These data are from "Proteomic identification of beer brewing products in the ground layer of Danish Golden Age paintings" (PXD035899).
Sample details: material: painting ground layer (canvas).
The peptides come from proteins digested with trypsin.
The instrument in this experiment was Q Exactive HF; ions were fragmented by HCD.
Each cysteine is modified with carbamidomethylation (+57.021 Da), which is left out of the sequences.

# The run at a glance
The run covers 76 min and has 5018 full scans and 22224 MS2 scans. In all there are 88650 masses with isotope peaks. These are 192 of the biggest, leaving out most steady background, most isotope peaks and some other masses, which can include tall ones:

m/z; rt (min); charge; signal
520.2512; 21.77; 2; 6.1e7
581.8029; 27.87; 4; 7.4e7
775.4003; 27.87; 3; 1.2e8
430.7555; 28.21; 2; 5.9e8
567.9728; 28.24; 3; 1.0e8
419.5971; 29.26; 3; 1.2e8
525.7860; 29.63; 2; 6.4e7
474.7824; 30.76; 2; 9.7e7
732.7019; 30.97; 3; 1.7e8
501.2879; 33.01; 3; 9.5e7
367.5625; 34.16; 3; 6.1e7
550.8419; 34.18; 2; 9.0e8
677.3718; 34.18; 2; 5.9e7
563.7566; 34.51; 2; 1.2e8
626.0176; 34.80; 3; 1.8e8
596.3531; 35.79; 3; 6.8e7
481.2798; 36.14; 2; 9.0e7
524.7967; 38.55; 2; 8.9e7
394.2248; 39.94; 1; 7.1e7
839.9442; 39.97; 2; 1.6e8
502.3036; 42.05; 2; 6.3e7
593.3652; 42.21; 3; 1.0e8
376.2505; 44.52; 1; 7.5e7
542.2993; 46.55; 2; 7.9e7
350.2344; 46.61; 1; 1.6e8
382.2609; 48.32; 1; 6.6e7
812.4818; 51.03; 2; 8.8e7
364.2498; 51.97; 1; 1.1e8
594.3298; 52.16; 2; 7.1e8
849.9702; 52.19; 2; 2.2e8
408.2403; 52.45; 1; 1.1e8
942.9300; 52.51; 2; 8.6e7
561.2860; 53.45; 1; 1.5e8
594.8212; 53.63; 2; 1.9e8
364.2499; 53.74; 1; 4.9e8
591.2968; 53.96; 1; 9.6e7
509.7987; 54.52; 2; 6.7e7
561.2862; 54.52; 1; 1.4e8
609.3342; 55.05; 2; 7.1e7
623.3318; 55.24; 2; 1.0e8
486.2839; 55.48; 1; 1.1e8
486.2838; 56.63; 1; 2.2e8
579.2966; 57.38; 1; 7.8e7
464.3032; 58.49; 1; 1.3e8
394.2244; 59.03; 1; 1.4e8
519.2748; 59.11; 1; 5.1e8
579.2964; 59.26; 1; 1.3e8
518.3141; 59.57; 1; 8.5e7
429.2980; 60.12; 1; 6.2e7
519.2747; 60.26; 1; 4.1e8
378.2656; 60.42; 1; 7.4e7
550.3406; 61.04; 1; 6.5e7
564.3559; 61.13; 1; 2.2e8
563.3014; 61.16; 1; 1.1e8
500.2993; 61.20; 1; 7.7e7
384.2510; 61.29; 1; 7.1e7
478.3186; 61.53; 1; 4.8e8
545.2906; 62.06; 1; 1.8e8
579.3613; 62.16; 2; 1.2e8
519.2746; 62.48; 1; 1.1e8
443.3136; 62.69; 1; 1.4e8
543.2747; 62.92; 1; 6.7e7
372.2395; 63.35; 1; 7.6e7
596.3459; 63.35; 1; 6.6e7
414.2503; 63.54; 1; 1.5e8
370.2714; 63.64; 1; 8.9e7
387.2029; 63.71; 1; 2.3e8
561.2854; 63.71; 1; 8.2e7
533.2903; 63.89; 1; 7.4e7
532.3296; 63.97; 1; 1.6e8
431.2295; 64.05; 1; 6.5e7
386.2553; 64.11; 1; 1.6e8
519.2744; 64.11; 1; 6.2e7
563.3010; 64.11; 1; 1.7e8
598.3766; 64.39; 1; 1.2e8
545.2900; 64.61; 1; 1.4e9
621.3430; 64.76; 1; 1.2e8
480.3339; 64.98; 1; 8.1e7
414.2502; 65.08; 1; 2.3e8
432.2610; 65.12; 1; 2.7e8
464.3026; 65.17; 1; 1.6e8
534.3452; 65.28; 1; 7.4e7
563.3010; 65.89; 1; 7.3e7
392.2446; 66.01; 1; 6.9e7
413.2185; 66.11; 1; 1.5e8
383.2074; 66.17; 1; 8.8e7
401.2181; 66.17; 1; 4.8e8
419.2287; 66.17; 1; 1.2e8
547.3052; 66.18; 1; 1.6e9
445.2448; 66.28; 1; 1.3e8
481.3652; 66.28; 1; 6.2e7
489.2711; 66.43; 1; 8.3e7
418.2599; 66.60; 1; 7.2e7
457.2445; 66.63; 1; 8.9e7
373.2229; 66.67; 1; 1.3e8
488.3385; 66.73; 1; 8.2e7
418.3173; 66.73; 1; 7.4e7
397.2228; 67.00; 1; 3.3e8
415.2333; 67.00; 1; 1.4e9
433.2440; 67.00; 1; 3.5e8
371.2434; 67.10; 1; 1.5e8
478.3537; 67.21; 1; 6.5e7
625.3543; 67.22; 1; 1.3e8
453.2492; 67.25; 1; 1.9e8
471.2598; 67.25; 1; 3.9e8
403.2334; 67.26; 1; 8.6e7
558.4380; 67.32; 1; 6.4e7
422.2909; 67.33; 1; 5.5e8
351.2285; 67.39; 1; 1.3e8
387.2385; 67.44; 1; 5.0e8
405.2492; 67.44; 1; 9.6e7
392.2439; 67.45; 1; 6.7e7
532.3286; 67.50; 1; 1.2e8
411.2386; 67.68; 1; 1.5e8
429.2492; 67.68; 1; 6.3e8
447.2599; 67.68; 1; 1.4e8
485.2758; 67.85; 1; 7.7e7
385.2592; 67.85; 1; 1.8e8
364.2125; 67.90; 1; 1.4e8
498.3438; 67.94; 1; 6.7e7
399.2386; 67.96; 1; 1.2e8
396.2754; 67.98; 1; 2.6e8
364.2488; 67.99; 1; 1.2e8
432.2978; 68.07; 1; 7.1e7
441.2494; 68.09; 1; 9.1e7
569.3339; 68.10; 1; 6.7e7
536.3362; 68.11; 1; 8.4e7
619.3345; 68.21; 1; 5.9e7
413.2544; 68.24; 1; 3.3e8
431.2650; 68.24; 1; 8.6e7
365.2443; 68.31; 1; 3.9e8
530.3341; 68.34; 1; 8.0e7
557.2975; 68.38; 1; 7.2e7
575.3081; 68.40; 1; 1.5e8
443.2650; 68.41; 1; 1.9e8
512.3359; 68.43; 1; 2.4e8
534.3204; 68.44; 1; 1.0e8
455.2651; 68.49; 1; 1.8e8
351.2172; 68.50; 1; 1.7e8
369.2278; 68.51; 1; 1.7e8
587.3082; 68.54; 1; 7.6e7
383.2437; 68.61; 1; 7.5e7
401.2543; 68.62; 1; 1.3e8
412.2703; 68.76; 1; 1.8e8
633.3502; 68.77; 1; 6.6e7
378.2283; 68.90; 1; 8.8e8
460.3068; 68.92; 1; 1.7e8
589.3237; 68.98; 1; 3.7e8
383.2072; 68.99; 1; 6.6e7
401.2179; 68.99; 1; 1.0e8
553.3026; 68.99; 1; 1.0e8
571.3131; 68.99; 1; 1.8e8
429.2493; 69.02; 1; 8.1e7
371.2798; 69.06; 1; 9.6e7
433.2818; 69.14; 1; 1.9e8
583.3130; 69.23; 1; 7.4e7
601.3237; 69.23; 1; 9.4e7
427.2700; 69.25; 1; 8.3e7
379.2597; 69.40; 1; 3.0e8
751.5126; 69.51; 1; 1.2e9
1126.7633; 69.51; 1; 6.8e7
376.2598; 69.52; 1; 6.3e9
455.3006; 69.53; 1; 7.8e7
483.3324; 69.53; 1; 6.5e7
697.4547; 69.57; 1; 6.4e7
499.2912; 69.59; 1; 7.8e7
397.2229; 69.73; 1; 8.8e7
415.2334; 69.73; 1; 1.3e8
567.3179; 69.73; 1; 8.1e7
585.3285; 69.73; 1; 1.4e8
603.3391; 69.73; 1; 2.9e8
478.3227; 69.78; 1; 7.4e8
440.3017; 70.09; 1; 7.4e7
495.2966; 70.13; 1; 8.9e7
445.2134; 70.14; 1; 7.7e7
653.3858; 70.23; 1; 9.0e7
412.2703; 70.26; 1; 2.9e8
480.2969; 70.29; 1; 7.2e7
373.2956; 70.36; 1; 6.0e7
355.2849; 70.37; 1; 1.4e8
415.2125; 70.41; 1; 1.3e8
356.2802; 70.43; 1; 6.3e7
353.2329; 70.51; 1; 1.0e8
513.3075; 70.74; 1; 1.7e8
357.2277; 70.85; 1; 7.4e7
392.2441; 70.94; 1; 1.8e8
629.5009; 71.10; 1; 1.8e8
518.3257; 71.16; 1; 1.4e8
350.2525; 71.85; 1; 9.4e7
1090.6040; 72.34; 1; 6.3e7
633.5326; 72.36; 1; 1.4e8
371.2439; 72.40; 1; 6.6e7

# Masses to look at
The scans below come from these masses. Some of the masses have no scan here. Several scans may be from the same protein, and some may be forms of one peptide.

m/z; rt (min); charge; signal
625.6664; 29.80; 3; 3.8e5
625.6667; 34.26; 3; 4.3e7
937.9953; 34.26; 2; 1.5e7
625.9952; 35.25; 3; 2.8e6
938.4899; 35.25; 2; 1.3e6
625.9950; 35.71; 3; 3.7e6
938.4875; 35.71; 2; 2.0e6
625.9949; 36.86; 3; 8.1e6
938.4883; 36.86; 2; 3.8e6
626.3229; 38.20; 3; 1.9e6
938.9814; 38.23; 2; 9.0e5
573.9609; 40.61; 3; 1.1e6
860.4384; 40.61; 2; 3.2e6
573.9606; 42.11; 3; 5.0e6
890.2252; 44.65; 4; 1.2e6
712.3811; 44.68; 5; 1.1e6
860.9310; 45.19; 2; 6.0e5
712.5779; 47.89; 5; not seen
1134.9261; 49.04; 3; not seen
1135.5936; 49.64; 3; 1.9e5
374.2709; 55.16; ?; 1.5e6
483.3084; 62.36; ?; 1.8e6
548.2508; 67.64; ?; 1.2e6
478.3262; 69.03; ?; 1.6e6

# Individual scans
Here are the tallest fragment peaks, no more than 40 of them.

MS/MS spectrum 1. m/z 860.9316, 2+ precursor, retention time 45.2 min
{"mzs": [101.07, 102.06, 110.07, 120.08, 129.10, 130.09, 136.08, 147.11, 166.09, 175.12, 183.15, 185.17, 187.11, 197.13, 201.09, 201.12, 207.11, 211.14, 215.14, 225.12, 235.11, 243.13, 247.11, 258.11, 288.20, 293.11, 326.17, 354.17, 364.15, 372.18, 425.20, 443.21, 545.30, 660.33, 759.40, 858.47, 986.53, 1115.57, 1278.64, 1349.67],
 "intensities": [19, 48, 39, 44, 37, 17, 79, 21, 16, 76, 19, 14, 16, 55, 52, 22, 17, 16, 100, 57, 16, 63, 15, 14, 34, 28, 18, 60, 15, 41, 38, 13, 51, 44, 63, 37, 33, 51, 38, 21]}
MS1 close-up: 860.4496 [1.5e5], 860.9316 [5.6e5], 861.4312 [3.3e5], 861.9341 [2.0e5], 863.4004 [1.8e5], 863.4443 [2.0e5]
Identified fragments: 175.12 -> y1 +R, 288.20 -> y2 +L, 545.30 -> y4 +QQ(deam), 660.33 -> y5 +D, 759.40 -> y6 +V, 858.47 -> y7 +V, 986.53 -> y8 +Q, 1115.57 -> y9 +Q(deam), 1278.64 -> y10 +Y, 1349.67 -> y11 +A, 243.13 -> b2 +EL, 372.18 -> b3 +E, 443.21 -> b4 +A, 225.12 -> b2-H2O, 354.17 -> b3-H2O, 425.20 -> b4-H2O, 102.06 -> a1, 215.14 -> a2, 201.09 -> internal-EA, 207.11 -> internal-AY-CO, 235.11 -> internal-AY, 258.11 -> internal-Q(deam)Q, 293.11 -> internal-YQ(deam), 364.15 -> internal-EAY, 101.07 -> imm(Q), 136.08 -> imm(Y)
Likeliest peptide: ELEAYQ(deam)QVVDQQ(deam)LR
ID confidence: 0.60
Close rivals: ELEAYQ(deam)QVVDQ(deam)QLR (0.40)
The peaks do not settle the modification site.
From: HMW glutenin subunit (1Bx14, Q6UKZ5, Triticum aestivum)

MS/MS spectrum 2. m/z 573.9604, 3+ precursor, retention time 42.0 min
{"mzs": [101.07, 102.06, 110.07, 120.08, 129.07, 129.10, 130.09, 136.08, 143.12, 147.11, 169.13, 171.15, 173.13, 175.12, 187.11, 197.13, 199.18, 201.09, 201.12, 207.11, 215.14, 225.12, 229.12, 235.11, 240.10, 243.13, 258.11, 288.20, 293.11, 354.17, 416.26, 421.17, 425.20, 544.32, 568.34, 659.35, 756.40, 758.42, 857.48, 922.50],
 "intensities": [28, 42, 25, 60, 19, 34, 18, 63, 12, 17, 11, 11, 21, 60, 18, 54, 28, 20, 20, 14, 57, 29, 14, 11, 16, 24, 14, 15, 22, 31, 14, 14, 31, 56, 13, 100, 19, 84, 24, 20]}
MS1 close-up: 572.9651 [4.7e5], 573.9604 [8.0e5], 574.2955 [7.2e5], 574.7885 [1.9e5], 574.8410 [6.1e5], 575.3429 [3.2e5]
Identified fragments: 175.12 -> y1 +R, 288.20 -> y2 +L, 416.26 -> y3 +Q, 544.32 -> y4 +Q, 659.35 -> y5 +D, 758.42 -> y6 +V, 857.48 -> y7 +V, 243.13 -> b2 +EL, 225.12 -> b2-H2O, 354.17 -> b3-H2O, 425.20 -> b4-H2O, 102.06 -> a1, 215.14 -> a2, 201.09 -> internal-EA, 207.11 -> internal-AY-CO, 235.11 -> internal-AY, 258.11 -> internal-Q(deam)Q, 293.11 -> internal-YQ(deam), 421.17 -> internal-YQ(deam)Q, 101.07 -> imm(Q), 136.08 -> imm(Y)
Likeliest peptide: ELEAYQ(deam)QVVDQQLR
ID confidence: 0.50
Close rivals: ELEAYQQ(deam)VVDQQLR (0.35)
From: HMW glutenin subunit (1Bx14, Q6UKZ5, Triticum aestivum)

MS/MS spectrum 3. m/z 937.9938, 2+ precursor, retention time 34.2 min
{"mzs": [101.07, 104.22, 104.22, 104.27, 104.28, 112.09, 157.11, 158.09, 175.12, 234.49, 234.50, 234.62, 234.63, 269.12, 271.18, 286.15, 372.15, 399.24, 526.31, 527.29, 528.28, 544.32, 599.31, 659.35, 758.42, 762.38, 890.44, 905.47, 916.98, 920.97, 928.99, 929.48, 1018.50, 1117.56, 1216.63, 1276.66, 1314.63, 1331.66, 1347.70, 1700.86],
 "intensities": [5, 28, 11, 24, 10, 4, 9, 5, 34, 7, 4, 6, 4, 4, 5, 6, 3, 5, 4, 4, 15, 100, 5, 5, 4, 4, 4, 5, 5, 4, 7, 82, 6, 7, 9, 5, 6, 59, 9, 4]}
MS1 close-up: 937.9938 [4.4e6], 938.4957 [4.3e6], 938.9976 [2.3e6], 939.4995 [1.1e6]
Identified fragments: 175.12 -> y1 +R, 544.32 -> y4 +QQL, 659.35 -> y5 +D, 758.42 -> y6 +V, 1276.66 -> y10, 1347.70 -> y11 +A, 286.15 -> b2 +RE, 399.24 -> b3 +L, 528.28 -> b4 +E, 599.31 -> b5 +A, 762.38 -> b6 +Y, 890.44 -> b7 +Q, 1018.50 -> b8 +Q, 1117.56 -> b9 +V, 1216.63 -> b10 +V, 1331.66 -> b11 +D, 1700.86 -> b14 +QQL, 157.11 -> y1-H2O, 158.09 -> y1-NH3, 271.18 -> y2-NH3, 526.31 -> y4-H2O, 527.29 -> y4-NH3, 269.12 -> b2-NH3, 1314.63 -> b11-NH3, 928.99 -> precursor-H2O^2+, 929.48 -> precursor-NH3^2+, 372.15 -> internal-DQQ, 101.07 -> imm(Q), 112.09 -> imm(R-NH3)
Likeliest peptide: RELEAYQQVVDQQLR
ID confidence: 0.99
Close rivals: none close
From: HMW glutenin subunit (1Bx14, Q6UKZ5, Triticum aestivum)

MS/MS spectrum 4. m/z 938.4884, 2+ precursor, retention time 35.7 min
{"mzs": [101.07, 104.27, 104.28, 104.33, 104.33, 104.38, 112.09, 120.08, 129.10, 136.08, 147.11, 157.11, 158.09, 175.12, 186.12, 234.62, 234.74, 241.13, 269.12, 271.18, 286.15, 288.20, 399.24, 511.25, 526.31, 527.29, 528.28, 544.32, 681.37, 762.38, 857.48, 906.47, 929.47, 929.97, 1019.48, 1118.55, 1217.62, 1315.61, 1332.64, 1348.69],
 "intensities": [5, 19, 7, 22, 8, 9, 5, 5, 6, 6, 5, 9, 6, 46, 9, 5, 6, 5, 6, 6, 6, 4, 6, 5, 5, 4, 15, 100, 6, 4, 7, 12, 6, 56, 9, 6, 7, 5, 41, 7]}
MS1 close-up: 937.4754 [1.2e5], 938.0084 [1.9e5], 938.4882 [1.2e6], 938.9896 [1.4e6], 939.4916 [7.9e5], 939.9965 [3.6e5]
Relative to scan 3, this peptide measures about 0.99 Da heavier. The peaks in common include that scan's b2, b3, b4, b6, y1 and y4. Shifted by that mass: scan 3's b8 to 1019.48, b9 to 1118.55, b10 to 1217.62, b11 to 1332.64, y11 to 1348.69.
Identified fragments: 175.12 -> y1 +R, 288.20 -> y2 +L, 544.32 -> y4 +QQ, 857.48 -> y7 +VVD, 1348.69 -> y11, 286.15 -> b2 +RE, 399.24 -> b3 +L, 528.28 -> b4 +E, 762.38 -> b6 +AY, 1019.48 -> b8 +QQ(deam), 1118.55 -> b9 +V, 1217.62 -> b10 +V, 1332.64 -> b11 +D, 157.11 -> y1-H2O, 158.09 -> y1-NH3, 271.18 -> y2-NH3, 526.31 -> y4-H2O, 527.29 -> y4-NH3, 269.12 -> b2-NH3, 511.25 -> b4-NH3, 1315.61 -> b11-NH3, 929.47 -> precursor-H2O^2+, 929.97 -> precursor-NH3^2+, 101.07 -> imm(Q), 112.09 -> imm(R-NH3), 136.08 -> imm(Y)
Likeliest peptide: RELEAYQQ(deam)VVDQQLR
ID confidence: 0.65
Close rivals: RELEAYQ(deam)QVVDQQLR (0.35)
The peaks do not settle the modification site.
From: HMW glutenin subunit (1Bx14, Q6UKZ5, Triticum aestivum)

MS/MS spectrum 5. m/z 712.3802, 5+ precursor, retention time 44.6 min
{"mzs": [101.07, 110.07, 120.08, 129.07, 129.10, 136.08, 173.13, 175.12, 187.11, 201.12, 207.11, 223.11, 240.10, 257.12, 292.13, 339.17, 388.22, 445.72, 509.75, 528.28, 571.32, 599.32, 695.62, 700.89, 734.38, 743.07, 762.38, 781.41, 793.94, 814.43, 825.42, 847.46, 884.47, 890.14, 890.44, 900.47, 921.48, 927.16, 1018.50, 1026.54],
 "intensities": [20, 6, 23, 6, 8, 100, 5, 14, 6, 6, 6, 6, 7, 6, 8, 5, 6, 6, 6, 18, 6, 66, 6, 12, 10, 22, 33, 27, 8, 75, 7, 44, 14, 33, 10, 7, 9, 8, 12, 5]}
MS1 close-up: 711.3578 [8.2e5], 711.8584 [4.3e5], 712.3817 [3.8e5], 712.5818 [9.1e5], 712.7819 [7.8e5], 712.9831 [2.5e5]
Compared with scan 3, this peptide measures about 1682.89 Da heavier. The peaks in common include scan 3's b4, b5, b6, b7, b8 and y1.
Identified fragments: 175.12 -> y1 +R, 700.89 -> y13^2+, 793.94 -> y15^2+ +VS, 743.07 -> y20^3+, 781.41 -> y21^3+ +D, 814.43 -> y22^3+ +V, 847.46 -> y23^3+ +V, 890.14 -> y24^3+ +Q, 528.28 -> b4, 599.32 -> b5 +A, 762.38 -> b6 +Y, 890.44 -> b7 +Q, 445.72 -> b7^2+, 1018.50 -> b8 +Q, 509.75 -> b8^2+, 207.11 -> y4-NH3^2+, 571.32 -> a5, 734.38 -> a6, 173.13 -> internal-TV-CO, 187.11 -> internal-VS, 201.12 -> internal-TV, 257.12 -> internal-QQ, 292.13 -> internal-YQ, 101.07 -> imm(Q), 136.08 -> imm(Y)
Likeliest peptide: RELEAYQQVVDQQLRDVSPGYRPITVSPGTR
ID confidence: 0.90
Close rivals: none close
From: HMW glutenin subunit (1Bx14, Q6UKZ5, Triticum aestivum)

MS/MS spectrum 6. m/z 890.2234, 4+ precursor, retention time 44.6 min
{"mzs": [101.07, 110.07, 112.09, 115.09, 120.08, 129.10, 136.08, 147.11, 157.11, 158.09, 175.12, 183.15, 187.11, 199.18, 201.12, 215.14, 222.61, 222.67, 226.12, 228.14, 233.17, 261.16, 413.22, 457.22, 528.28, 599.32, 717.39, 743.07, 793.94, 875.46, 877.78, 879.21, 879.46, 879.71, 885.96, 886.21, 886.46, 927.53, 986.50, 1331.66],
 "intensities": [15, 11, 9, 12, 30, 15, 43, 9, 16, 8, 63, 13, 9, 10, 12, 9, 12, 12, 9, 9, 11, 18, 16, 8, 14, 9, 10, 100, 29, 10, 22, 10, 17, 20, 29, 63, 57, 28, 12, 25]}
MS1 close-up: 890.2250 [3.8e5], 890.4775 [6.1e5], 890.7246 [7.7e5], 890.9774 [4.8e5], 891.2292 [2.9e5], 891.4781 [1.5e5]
The same neutral mass as scan 5, in a different charge state and at about the same time. Shared peaks include scan 5's b4, b5, y1, y15^2+ and y20^3+.
Identified fragments: 175.12 -> y1 +R, 717.39 -> y7, 927.53 -> y9 +PI, 793.94 -> y15^2+, 743.07 -> y20^3+, 528.28 -> b4, 599.32 -> b5 +A, 1331.66 -> b11, 986.50 -> b16^2+, 877.78 -> b22^3+, 157.11 -> y1-H2O, 158.09 -> y1-NH3, 413.22 -> y4-NH3, 885.96 -> precursor-NH3^4+, 187.11 -> internal-VS, 201.12 -> internal-TV, 215.14 -> internal-IT, 228.14 -> internal-QV, 101.07 -> imm(Q), 112.09 -> imm(R-NH3), 136.08 -> imm(Y), 886.21 -> precursor-NH3^4+ iso1, 886.46 -> precursor-NH3^4+ iso2
Likeliest peptide: RELEAYQQVVDQQLRDVSPGYRPITVSPGTR
ID confidence: 0.60
Close rivals: other (0.40)
From: HMW glutenin subunit (1Bx14, Q6UKZ5, Triticum aestivum), if the peptide is right

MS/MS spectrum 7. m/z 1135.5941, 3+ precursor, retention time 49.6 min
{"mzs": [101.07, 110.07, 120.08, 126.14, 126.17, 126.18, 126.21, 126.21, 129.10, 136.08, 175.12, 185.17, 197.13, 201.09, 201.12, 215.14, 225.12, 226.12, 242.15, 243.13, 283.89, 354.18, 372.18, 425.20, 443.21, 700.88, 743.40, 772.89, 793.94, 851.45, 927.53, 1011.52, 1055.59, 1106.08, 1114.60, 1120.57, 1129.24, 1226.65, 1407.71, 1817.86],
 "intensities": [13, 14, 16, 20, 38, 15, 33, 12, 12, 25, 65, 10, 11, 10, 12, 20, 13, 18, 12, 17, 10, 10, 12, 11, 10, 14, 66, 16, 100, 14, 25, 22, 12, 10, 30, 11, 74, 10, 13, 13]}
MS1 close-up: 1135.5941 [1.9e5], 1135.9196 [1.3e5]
Identified fragments: 175.12 -> y1 +R, 927.53 -> y9, 700.88 -> y13^2+, 793.94 -> y15^2+ +VS, 851.45 -> y16^2+ +D, 1114.60 -> y20^2+, 243.13 -> b2 +EL, 372.18 -> b3 +E, 443.21 -> b4 +A, 1106.08 -> y20-NH3^2+, 225.12 -> b2-H2O, 425.20 -> b4-H2O, 215.14 -> a2, 1129.24 -> precursor-NH3^3+, 201.09 -> internal-EA, 201.12 -> internal-TV, 242.15 -> internal-QL, 101.07 -> imm(Q), 136.08 -> imm(Y)
Likeliest peptide: ELEAYQQVVDQ(deam)QLRDVSPGYRPITVSPGTR picked at isotope +2
ID confidence: 0.40
Close rivals: ELEAYQQVVDQQ(deam)LRDVSPGYRPITVSPGTR picked at isotope +2 (0.40); ELEAYQQVVDQQLRDVSPGYRPITVSPGTR picked at isotope +3 (0.10); other (0.10)
Either deamidation, or the instrument picked a heavier isotope.
From: HMW glutenin subunit (1Bx14, Q6UKZ5, Triticum aestivum)

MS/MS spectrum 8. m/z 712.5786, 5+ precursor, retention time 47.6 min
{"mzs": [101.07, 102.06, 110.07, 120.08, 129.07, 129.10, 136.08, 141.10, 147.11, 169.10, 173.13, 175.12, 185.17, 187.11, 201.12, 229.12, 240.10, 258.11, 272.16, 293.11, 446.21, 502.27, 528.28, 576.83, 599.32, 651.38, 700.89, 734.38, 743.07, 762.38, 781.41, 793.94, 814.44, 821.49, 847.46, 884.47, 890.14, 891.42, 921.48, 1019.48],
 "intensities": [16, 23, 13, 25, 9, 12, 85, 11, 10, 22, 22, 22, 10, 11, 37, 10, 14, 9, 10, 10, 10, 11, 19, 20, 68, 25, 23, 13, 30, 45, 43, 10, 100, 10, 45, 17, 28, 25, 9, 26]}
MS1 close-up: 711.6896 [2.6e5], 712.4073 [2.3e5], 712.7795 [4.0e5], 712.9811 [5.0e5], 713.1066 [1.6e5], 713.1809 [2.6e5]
Against scan 5, this peptide measures about 0.99 Da heavier. Shared peaks include scan 5's y1, y13^2+, y15^2+, y20^3+, y21^3+, y22^3+, y23^3+ and y24^3+. Moved by the same mass, divided by the ion's charge: scan 5's b7 to 891.42, b7^2+ to 446.21, b8 to 1019.48.
Identified fragments: 175.12 -> y1 +R, 700.89 -> y13^2+, 793.94 -> y15^2+ +VS, 743.07 -> y20^3+, 781.41 -> y21^3+ +D, 814.44 -> y22^3+ +V, 847.46 -> y23^3+ +V, 890.14 -> y24^3+ +Q, 528.28 -> b4, 599.32 -> b5 +A, 762.38 -> b6 +Y, 891.42 -> b7 +Q(deam), 446.21 -> b7^2+, 1019.48 -> b8 +Q, 734.38 -> a6, 169.10 -> internal-VS-H2O, 173.13 -> internal-TV-CO, 187.11 -> internal-VS, 201.12 -> internal-TV, 258.11 -> internal-Q(deam)Q, 293.11 -> internal-YQ(deam), 101.07 -> imm(Q), 102.06 -> imm(E), 136.08 -> imm(Y)
Likeliest peptide: RELEAYQ(deam)QVVDQQLRDVSPGYRPITVSPGTR
ID confidence: 0.90
Close rivals: none close
From: HMW glutenin subunit (1Bx14, Q6UKZ5, Triticum aestivum)

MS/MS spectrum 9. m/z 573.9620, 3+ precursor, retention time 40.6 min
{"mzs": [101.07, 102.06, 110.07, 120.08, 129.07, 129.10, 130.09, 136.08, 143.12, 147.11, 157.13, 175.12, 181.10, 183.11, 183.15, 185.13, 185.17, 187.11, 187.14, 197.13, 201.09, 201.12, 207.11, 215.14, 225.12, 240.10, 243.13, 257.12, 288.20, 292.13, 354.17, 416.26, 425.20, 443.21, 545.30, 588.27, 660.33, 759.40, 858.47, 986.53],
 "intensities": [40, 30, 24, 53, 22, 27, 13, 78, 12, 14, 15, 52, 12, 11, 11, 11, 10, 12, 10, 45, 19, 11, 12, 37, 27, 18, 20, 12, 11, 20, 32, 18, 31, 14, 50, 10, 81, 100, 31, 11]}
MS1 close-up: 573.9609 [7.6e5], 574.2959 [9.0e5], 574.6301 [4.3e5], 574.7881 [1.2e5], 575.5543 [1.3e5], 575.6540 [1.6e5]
Identified fragments: 175.12 -> y1 +R, 288.20 -> y2 +L, 416.26 -> y3 +Q, 545.30 -> y4 +Q(deam), 660.33 -> y5 +D, 759.40 -> y6 +V, 858.47 -> y7 +V, 986.53 -> y8 +Q, 243.13 -> b2 +EL, 443.21 -> b4 +EA, 225.12 -> b2-H2O, 354.17 -> b3-H2O, 425.20 -> b4-H2O, 588.27 -> b5-H2O, 102.06 -> a1, 215.14 -> a2, 201.09 -> internal-EA, 257.12 -> internal-QQ, 292.13 -> internal-YQ, 101.07 -> imm(Q), 136.08 -> imm(Y)
Likeliest peptide: ELEAYQQVVDQ(deam)QLR
ID confidence: 0.95
Close rivals: none close
From: HMW glutenin subunit (1Bx14, Q6UKZ5, Triticum aestivum)

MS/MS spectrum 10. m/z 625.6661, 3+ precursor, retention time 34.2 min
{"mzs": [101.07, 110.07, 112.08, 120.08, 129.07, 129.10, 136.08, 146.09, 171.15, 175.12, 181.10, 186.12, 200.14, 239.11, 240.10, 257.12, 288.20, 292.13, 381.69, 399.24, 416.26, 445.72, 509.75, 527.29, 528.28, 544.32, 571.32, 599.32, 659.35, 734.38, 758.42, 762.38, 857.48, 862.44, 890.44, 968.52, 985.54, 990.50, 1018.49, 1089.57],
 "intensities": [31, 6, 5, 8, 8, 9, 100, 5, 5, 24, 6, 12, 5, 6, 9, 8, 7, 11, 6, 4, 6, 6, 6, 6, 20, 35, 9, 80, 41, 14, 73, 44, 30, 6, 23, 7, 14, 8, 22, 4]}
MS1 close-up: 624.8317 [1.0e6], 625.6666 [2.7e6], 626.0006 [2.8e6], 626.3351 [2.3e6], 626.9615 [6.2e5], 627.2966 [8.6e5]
Same neutral mass as scan 3, at another charge and at about the same time. Recurring here: scan 3's b5, b6, b7, b8, y1, y4, y5 and y6.
Identified fragments: 175.12 -> y1 +R, 288.20 -> y2 +L, 416.26 -> y3 +Q, 544.32 -> y4 +Q, 659.35 -> y5 +D, 758.42 -> y6 +V, 857.48 -> y7 +V, 985.54 -> y8 +Q, 399.24 -> b3 +REL, 528.28 -> b4 +E, 599.32 -> b5 +A, 762.38 -> b6 +Y, 381.69 -> b6^2+, 890.44 -> b7 +Q, 445.72 -> b7^2+, 1018.49 -> b8 +Q, 509.75 -> b8^2+, 527.29 -> y4-NH3, 968.52 -> y8-NH3, 571.32 -> a5, 734.38 -> a6, 862.44 -> a7, 990.50 -> a8, 257.12 -> internal-QQ, 292.13 -> internal-YQ, 101.07 -> imm(Q), 136.08 -> imm(Y)
Likeliest peptide: RELEAYQQVVDQQLR
ID confidence: 0.99
Close rivals: none close
From: HMW glutenin subunit (1Bx14, Q6UKZ5, Triticum aestivum)

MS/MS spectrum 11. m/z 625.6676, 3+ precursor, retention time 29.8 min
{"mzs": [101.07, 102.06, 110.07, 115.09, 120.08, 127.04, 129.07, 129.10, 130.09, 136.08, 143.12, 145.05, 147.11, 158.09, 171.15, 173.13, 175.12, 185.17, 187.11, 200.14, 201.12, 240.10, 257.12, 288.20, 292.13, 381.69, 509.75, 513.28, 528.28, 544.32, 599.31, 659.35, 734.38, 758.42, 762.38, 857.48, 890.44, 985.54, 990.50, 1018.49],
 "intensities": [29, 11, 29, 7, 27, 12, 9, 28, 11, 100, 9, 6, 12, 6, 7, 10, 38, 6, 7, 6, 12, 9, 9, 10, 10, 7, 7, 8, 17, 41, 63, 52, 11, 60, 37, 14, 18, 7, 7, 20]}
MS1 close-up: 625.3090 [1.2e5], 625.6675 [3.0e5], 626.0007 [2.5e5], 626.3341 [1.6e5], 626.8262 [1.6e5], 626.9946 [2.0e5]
The same precursor as scan 10, but 4 min earlier. Recurring here: scan 10's b8^2+, y1, y2, y4, y5, y6, y7 and y8.
Identified fragments: 175.12 -> y1 +R, 288.20 -> y2 +L, 544.32 -> y4 +QQ, 659.35 -> y5 +D, 758.42 -> y6 +V, 857.48 -> y7 +V, 985.54 -> y8 +Q, 528.28 -> b4, 599.31 -> b5 +A, 762.38 -> b6 +Y, 381.69 -> b6^2+, 890.44 -> b7 +Q, 1018.49 -> b8 +Q, 509.75 -> b8^2+, 158.09 -> y1-NH3, 734.38 -> a6, 990.50 -> a8, 257.12 -> internal-QQ, 292.13 -> internal-YQ, 101.07 -> imm(Q), 102.06 -> imm(E), 136.08 -> imm(Y)
Likeliest peptide: RELEAYQQVVDQQLR
ID confidence: 0.99
Close rivals: none close
From: HMW glutenin subunit (1Bx14, Q6UKZ5, Triticum aestivum)

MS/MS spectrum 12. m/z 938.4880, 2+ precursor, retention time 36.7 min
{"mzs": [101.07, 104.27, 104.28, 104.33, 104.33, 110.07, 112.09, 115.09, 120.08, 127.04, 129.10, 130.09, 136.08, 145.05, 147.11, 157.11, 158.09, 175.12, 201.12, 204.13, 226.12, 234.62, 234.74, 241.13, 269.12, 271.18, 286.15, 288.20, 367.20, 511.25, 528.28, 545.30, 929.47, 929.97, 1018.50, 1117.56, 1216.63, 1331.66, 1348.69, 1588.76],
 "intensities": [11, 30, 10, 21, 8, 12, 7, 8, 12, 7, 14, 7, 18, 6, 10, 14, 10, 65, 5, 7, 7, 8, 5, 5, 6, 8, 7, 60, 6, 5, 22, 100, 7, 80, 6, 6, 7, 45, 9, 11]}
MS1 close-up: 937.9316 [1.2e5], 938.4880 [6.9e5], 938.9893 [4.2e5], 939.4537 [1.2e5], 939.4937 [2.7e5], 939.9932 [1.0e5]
Against scan 11, the neutral mass is about 0.98 Da heavier. Recurring here: scan 11's b4, b8, y1 and y2. Shifted by that mass: scan 11's y4 to 545.30.
Identified fragments: 175.12 -> y1 +R, 288.20 -> y2 +L, 545.30 -> y4 +QQ(deam), 1348.69 -> y11, 286.15 -> b2 +RE, 528.28 -> b4 +LE, 1018.50 -> b8, 1117.56 -> b9 +V, 1216.63 -> b10 +V, 1331.66 -> b11 +D, 1588.76 -> b13 +QQ(deam), 157.11 -> y1-H2O, 158.09 -> y1-NH3, 271.18 -> y2-NH3, 269.12 -> b2-NH3, 511.25 -> b4-NH3, 929.47 -> precursor-H2O^2+, 929.97 -> precursor-NH3^2+, 101.07 -> imm(Q), 112.09 -> imm(R-NH3), 136.08 -> imm(Y)
Likeliest peptide: RELEAYQQVVDQQ(deam)LR
ID confidence: 0.85
Close rivals: RELEAYQQVVDQ(deam)QLR (0.10)
The peaks do not settle the modification site.
From: HMW glutenin subunit (1Bx14, Q6UKZ5, Triticum aestivum)

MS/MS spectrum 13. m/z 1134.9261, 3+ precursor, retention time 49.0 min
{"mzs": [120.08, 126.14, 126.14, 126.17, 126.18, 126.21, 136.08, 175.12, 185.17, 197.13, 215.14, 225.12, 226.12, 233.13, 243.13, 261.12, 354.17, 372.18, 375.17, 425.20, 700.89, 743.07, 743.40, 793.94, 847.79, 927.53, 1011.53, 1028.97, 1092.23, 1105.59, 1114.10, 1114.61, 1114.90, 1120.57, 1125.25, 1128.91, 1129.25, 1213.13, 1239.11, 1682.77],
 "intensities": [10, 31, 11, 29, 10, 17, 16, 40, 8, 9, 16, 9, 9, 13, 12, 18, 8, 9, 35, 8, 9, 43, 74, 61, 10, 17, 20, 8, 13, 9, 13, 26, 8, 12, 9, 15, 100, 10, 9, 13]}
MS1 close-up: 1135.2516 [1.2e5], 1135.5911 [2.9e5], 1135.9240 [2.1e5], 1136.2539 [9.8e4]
Identified fragments: 175.12 -> y1 +R, 927.53 -> y9, 700.89 -> y13^2+, 793.94 -> y15^2+ +VS, 1114.10 -> y20^2+, 243.13 -> b2 +EL, 372.18 -> b3 +E, 1105.59 -> y20-NH3^2+, 225.12 -> b2-H2O, 354.17 -> b3-H2O, 425.20 -> b4-H2O, 215.14 -> a2, 1128.91 -> precursor-NH3^3+, 136.08 -> imm(Y), 1114.61 -> y20^2+ iso1, 1129.25 -> precursor-NH3^3+ iso1
Likeliest peptide: ELEAYQQVVDQQLRDVSPGYRPITVSPGTR picked at isotope +1
ID confidence: 0.55
Close rivals: other (0.45)
From: HMW glutenin subunit (1Bx14, Q6UKZ5, Triticum aestivum), if the peptide is right

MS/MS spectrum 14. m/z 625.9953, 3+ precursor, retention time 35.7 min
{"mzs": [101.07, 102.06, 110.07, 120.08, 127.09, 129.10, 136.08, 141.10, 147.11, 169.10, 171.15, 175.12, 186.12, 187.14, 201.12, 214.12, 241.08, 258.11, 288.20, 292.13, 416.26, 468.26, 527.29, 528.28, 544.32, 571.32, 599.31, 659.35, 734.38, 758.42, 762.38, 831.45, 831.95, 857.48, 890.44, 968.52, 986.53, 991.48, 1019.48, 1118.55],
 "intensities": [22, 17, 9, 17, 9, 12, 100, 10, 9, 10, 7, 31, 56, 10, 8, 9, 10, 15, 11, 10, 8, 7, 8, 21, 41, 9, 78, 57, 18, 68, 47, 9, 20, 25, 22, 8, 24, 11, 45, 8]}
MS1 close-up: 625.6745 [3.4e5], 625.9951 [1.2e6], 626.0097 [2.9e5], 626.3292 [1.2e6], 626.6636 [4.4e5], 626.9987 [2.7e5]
Same neutral mass as scan 12, at another charge. A modification may sit on another residue here, which would move the fragments between the two sites. Shared peaks include that scan's b4, y1 and y2.
Identified fragments: 175.12 -> y1 +R, 288.20 -> y2 +L, 416.26 -> y3 +Q, 544.32 -> y4 +Q, 659.35 -> y5 +D, 758.42 -> y6 +V, 857.48 -> y7 +V, 986.53 -> y8 +Q(deam), 528.28 -> b4, 599.31 -> b5 +A, 762.38 -> b6 +Y, 890.44 -> b7 +Q, 1019.48 -> b8 +Q(deam), 1118.55 -> b9 +V, 527.29 -> y4-NH3, 968.52 -> y8-H2O, 571.32 -> a5, 734.38 -> a6, 991.48 -> a8, 258.11 -> internal-QQ(deam), 292.13 -> internal-YQ, 101.07 -> imm(Q), 102.06 -> imm(E), 136.08 -> imm(Y)
Likeliest peptide: RELEAYQQ(deam)VVDQQLR
ID confidence: 0.99
Close rivals: none close
From: HMW glutenin subunit (1Bx14, Q6UKZ5, Triticum aestivum)

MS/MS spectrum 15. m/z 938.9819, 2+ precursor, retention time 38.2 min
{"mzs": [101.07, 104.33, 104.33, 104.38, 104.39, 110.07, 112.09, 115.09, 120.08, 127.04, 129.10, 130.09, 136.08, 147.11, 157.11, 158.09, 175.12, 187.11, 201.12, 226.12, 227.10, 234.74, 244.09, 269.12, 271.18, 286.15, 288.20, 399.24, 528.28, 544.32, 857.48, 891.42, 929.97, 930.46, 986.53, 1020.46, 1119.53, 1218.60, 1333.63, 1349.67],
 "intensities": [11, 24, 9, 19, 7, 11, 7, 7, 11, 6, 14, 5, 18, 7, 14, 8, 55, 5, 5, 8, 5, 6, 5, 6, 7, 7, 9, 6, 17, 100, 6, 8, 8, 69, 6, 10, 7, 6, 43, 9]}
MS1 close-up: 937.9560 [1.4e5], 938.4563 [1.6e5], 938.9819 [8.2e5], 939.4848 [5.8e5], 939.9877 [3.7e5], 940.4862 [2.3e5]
Against scan 14, this peptide measures about 0.99 Da heavier. The peaks in common include scan 14's b4, y1, y2, y4, y7 and y8. Shifted by that mass: that scan's b7 to 891.42, b8 to 1020.46, b9 to 1119.53.
Identified fragments: 175.12 -> y1 +R, 288.20 -> y2 +L, 544.32 -> y4 +QQ, 857.48 -> y7 +VVD, 986.53 -> y8 +Q(deam), 1349.67 -> y11 +AYQ(deam), 286.15 -> b2 +RE, 399.24 -> b3 +L, 528.28 -> b4 +E, 891.42 -> b7 +AYQ(deam), 1020.46 -> b8 +Q(deam), 1119.53 -> b9 +V, 1218.60 -> b10 +V, 1333.63 -> b11 +D, 157.11 -> y1-H2O, 158.09 -> y1-NH3, 271.18 -> y2-NH3, 269.12 -> b2-NH3, 929.97 -> precursor-H2O^2+, 930.46 -> precursor-NH3^2+, 244.09 -> internal-DQ, 101.07 -> imm(Q), 112.09 -> imm(R-NH3), 136.08 -> imm(Y)
Likeliest peptide: RELEAYQ(deam)Q(deam)VVDQQLR
ID confidence: 0.95
Close rivals: none close
From: HMW glutenin subunit (1Bx14, Q6UKZ5, Triticum aestivum)

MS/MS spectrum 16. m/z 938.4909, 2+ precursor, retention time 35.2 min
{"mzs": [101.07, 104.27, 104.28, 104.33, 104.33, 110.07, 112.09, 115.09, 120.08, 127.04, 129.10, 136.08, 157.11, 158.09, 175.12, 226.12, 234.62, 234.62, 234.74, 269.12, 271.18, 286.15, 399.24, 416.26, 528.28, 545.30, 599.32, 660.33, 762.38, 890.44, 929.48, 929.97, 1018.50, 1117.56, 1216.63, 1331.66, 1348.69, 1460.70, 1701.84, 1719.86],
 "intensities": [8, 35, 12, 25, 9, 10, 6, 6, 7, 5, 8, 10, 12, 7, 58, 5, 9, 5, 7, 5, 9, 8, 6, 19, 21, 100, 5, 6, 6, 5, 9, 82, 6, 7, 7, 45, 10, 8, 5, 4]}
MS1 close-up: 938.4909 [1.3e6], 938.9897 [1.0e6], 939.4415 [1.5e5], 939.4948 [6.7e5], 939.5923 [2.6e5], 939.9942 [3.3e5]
Same neutral mass as scan 14, at another charge and at about the same time. A modification may sit on another residue here, which would move the fragments between the two sites. Recurring here: that scan's b4, b5, b6, b7, y1 and y3.
Identified fragments: 175.12 -> y1 +R, 416.26 -> y3 +QL, 545.30 -> y4 +Q(deam), 660.33 -> y5 +D, 1348.69 -> y11, 1719.86 -> y14 +ELE, 286.15 -> b2 +RE, 399.24 -> b3 +L, 528.28 -> b4 +E, 599.32 -> b5 +A, 762.38 -> b6 +Y, 890.44 -> b7 +Q, 1018.50 -> b8 +Q, 1117.56 -> b9 +V, 1216.63 -> b10 +V, 1331.66 -> b11 +D, 1460.70 -> b12 +Q(deam), 1701.84 -> b14 +QL, 157.11 -> y1-H2O, 158.09 -> y1-NH3, 271.18 -> y2-NH3, 269.12 -> b2-NH3, 929.48 -> precursor-H2O^2+, 929.97 -> precursor-NH3^2+, 101.07 -> imm(Q), 112.09 -> imm(R-NH3), 136.08 -> imm(Y)
Likeliest peptide: RELEAYQQVVDQ(deam)QLR
ID confidence: 0.99
Close rivals: none close
From: HMW glutenin subunit (1Bx14, Q6UKZ5, Triticum aestivum)

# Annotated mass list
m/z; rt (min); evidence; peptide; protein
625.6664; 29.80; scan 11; RELEAYQQVVDQQLR; 1Bx14
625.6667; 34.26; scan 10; RELEAYQQVVDQQLR; 1Bx14
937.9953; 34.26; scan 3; RELEAYQQVVDQQLR; 1Bx14
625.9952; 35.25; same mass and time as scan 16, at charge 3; RELEAYQQVVDQ(deam)QLR; 1Bx14
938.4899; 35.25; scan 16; RELEAYQQVVDQ(deam)QLR; 1Bx14
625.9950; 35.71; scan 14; RELEAYQQ(deam)VVDQQLR; 1Bx14
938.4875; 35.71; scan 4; RELEAYQQ(deam)VVDQQLR (site uncertain); 1Bx14
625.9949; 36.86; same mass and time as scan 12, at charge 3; RELEAYQQVVDQQ(deam)LR (site uncertain); 1Bx14
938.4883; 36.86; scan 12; RELEAYQQVVDQQ(deam)LR (site uncertain); 1Bx14
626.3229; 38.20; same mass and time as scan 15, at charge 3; RELEAYQ(deam)Q(deam)VVDQQLR; 1Bx14
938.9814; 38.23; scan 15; RELEAYQ(deam)Q(deam)VVDQQLR; 1Bx14
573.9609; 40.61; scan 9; ELEAYQQVVDQ(deam)QLR; 1Bx14
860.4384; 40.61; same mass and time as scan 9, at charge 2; ELEAYQQVVDQ(deam)QLR; 1Bx14
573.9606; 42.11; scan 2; ELEAYQ(deam)QVVDQQLR (uncertain); 1Bx14
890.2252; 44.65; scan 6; RELEAYQQVVDQQLRDVSPGYRPITVSPGTR (uncertain); 1Bx14, if the peptide is right
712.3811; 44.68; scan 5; RELEAYQQVVDQQLRDVSPGYRPITVSPGTR; 1Bx14
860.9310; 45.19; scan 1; ELEAYQ(deam)QVVDQQ(deam)LR (site uncertain); 1Bx14
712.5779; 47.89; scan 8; RELEAYQ(deam)QVVDQQLRDVSPGYRPITVSPGTR; 1Bx14
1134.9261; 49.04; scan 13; ELEAYQQVVDQQLRDVSPGYRPITVSPGTR picked at isotope +1 (uncertain); 1Bx14, if the peptide is right
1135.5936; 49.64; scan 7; ELEAYQQVVDQ(deam)QLRDVSPGYRPITVSPGTR picked at isotope +2 (uncertain); 1Bx14
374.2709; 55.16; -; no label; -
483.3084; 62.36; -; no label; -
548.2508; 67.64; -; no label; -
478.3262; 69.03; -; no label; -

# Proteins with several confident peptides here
- Scans 1, 2, 3, 4, 5, 7, 8, 9, 10, 11, 12, 14, 15 and 16: 4 peptides of HMW glutenin subunit (1Bx14, Q6UKZ5, Triticum aestivum). These scans cover residues 38-68 of its 795 residues. Scans 6 and 13 may belong here too.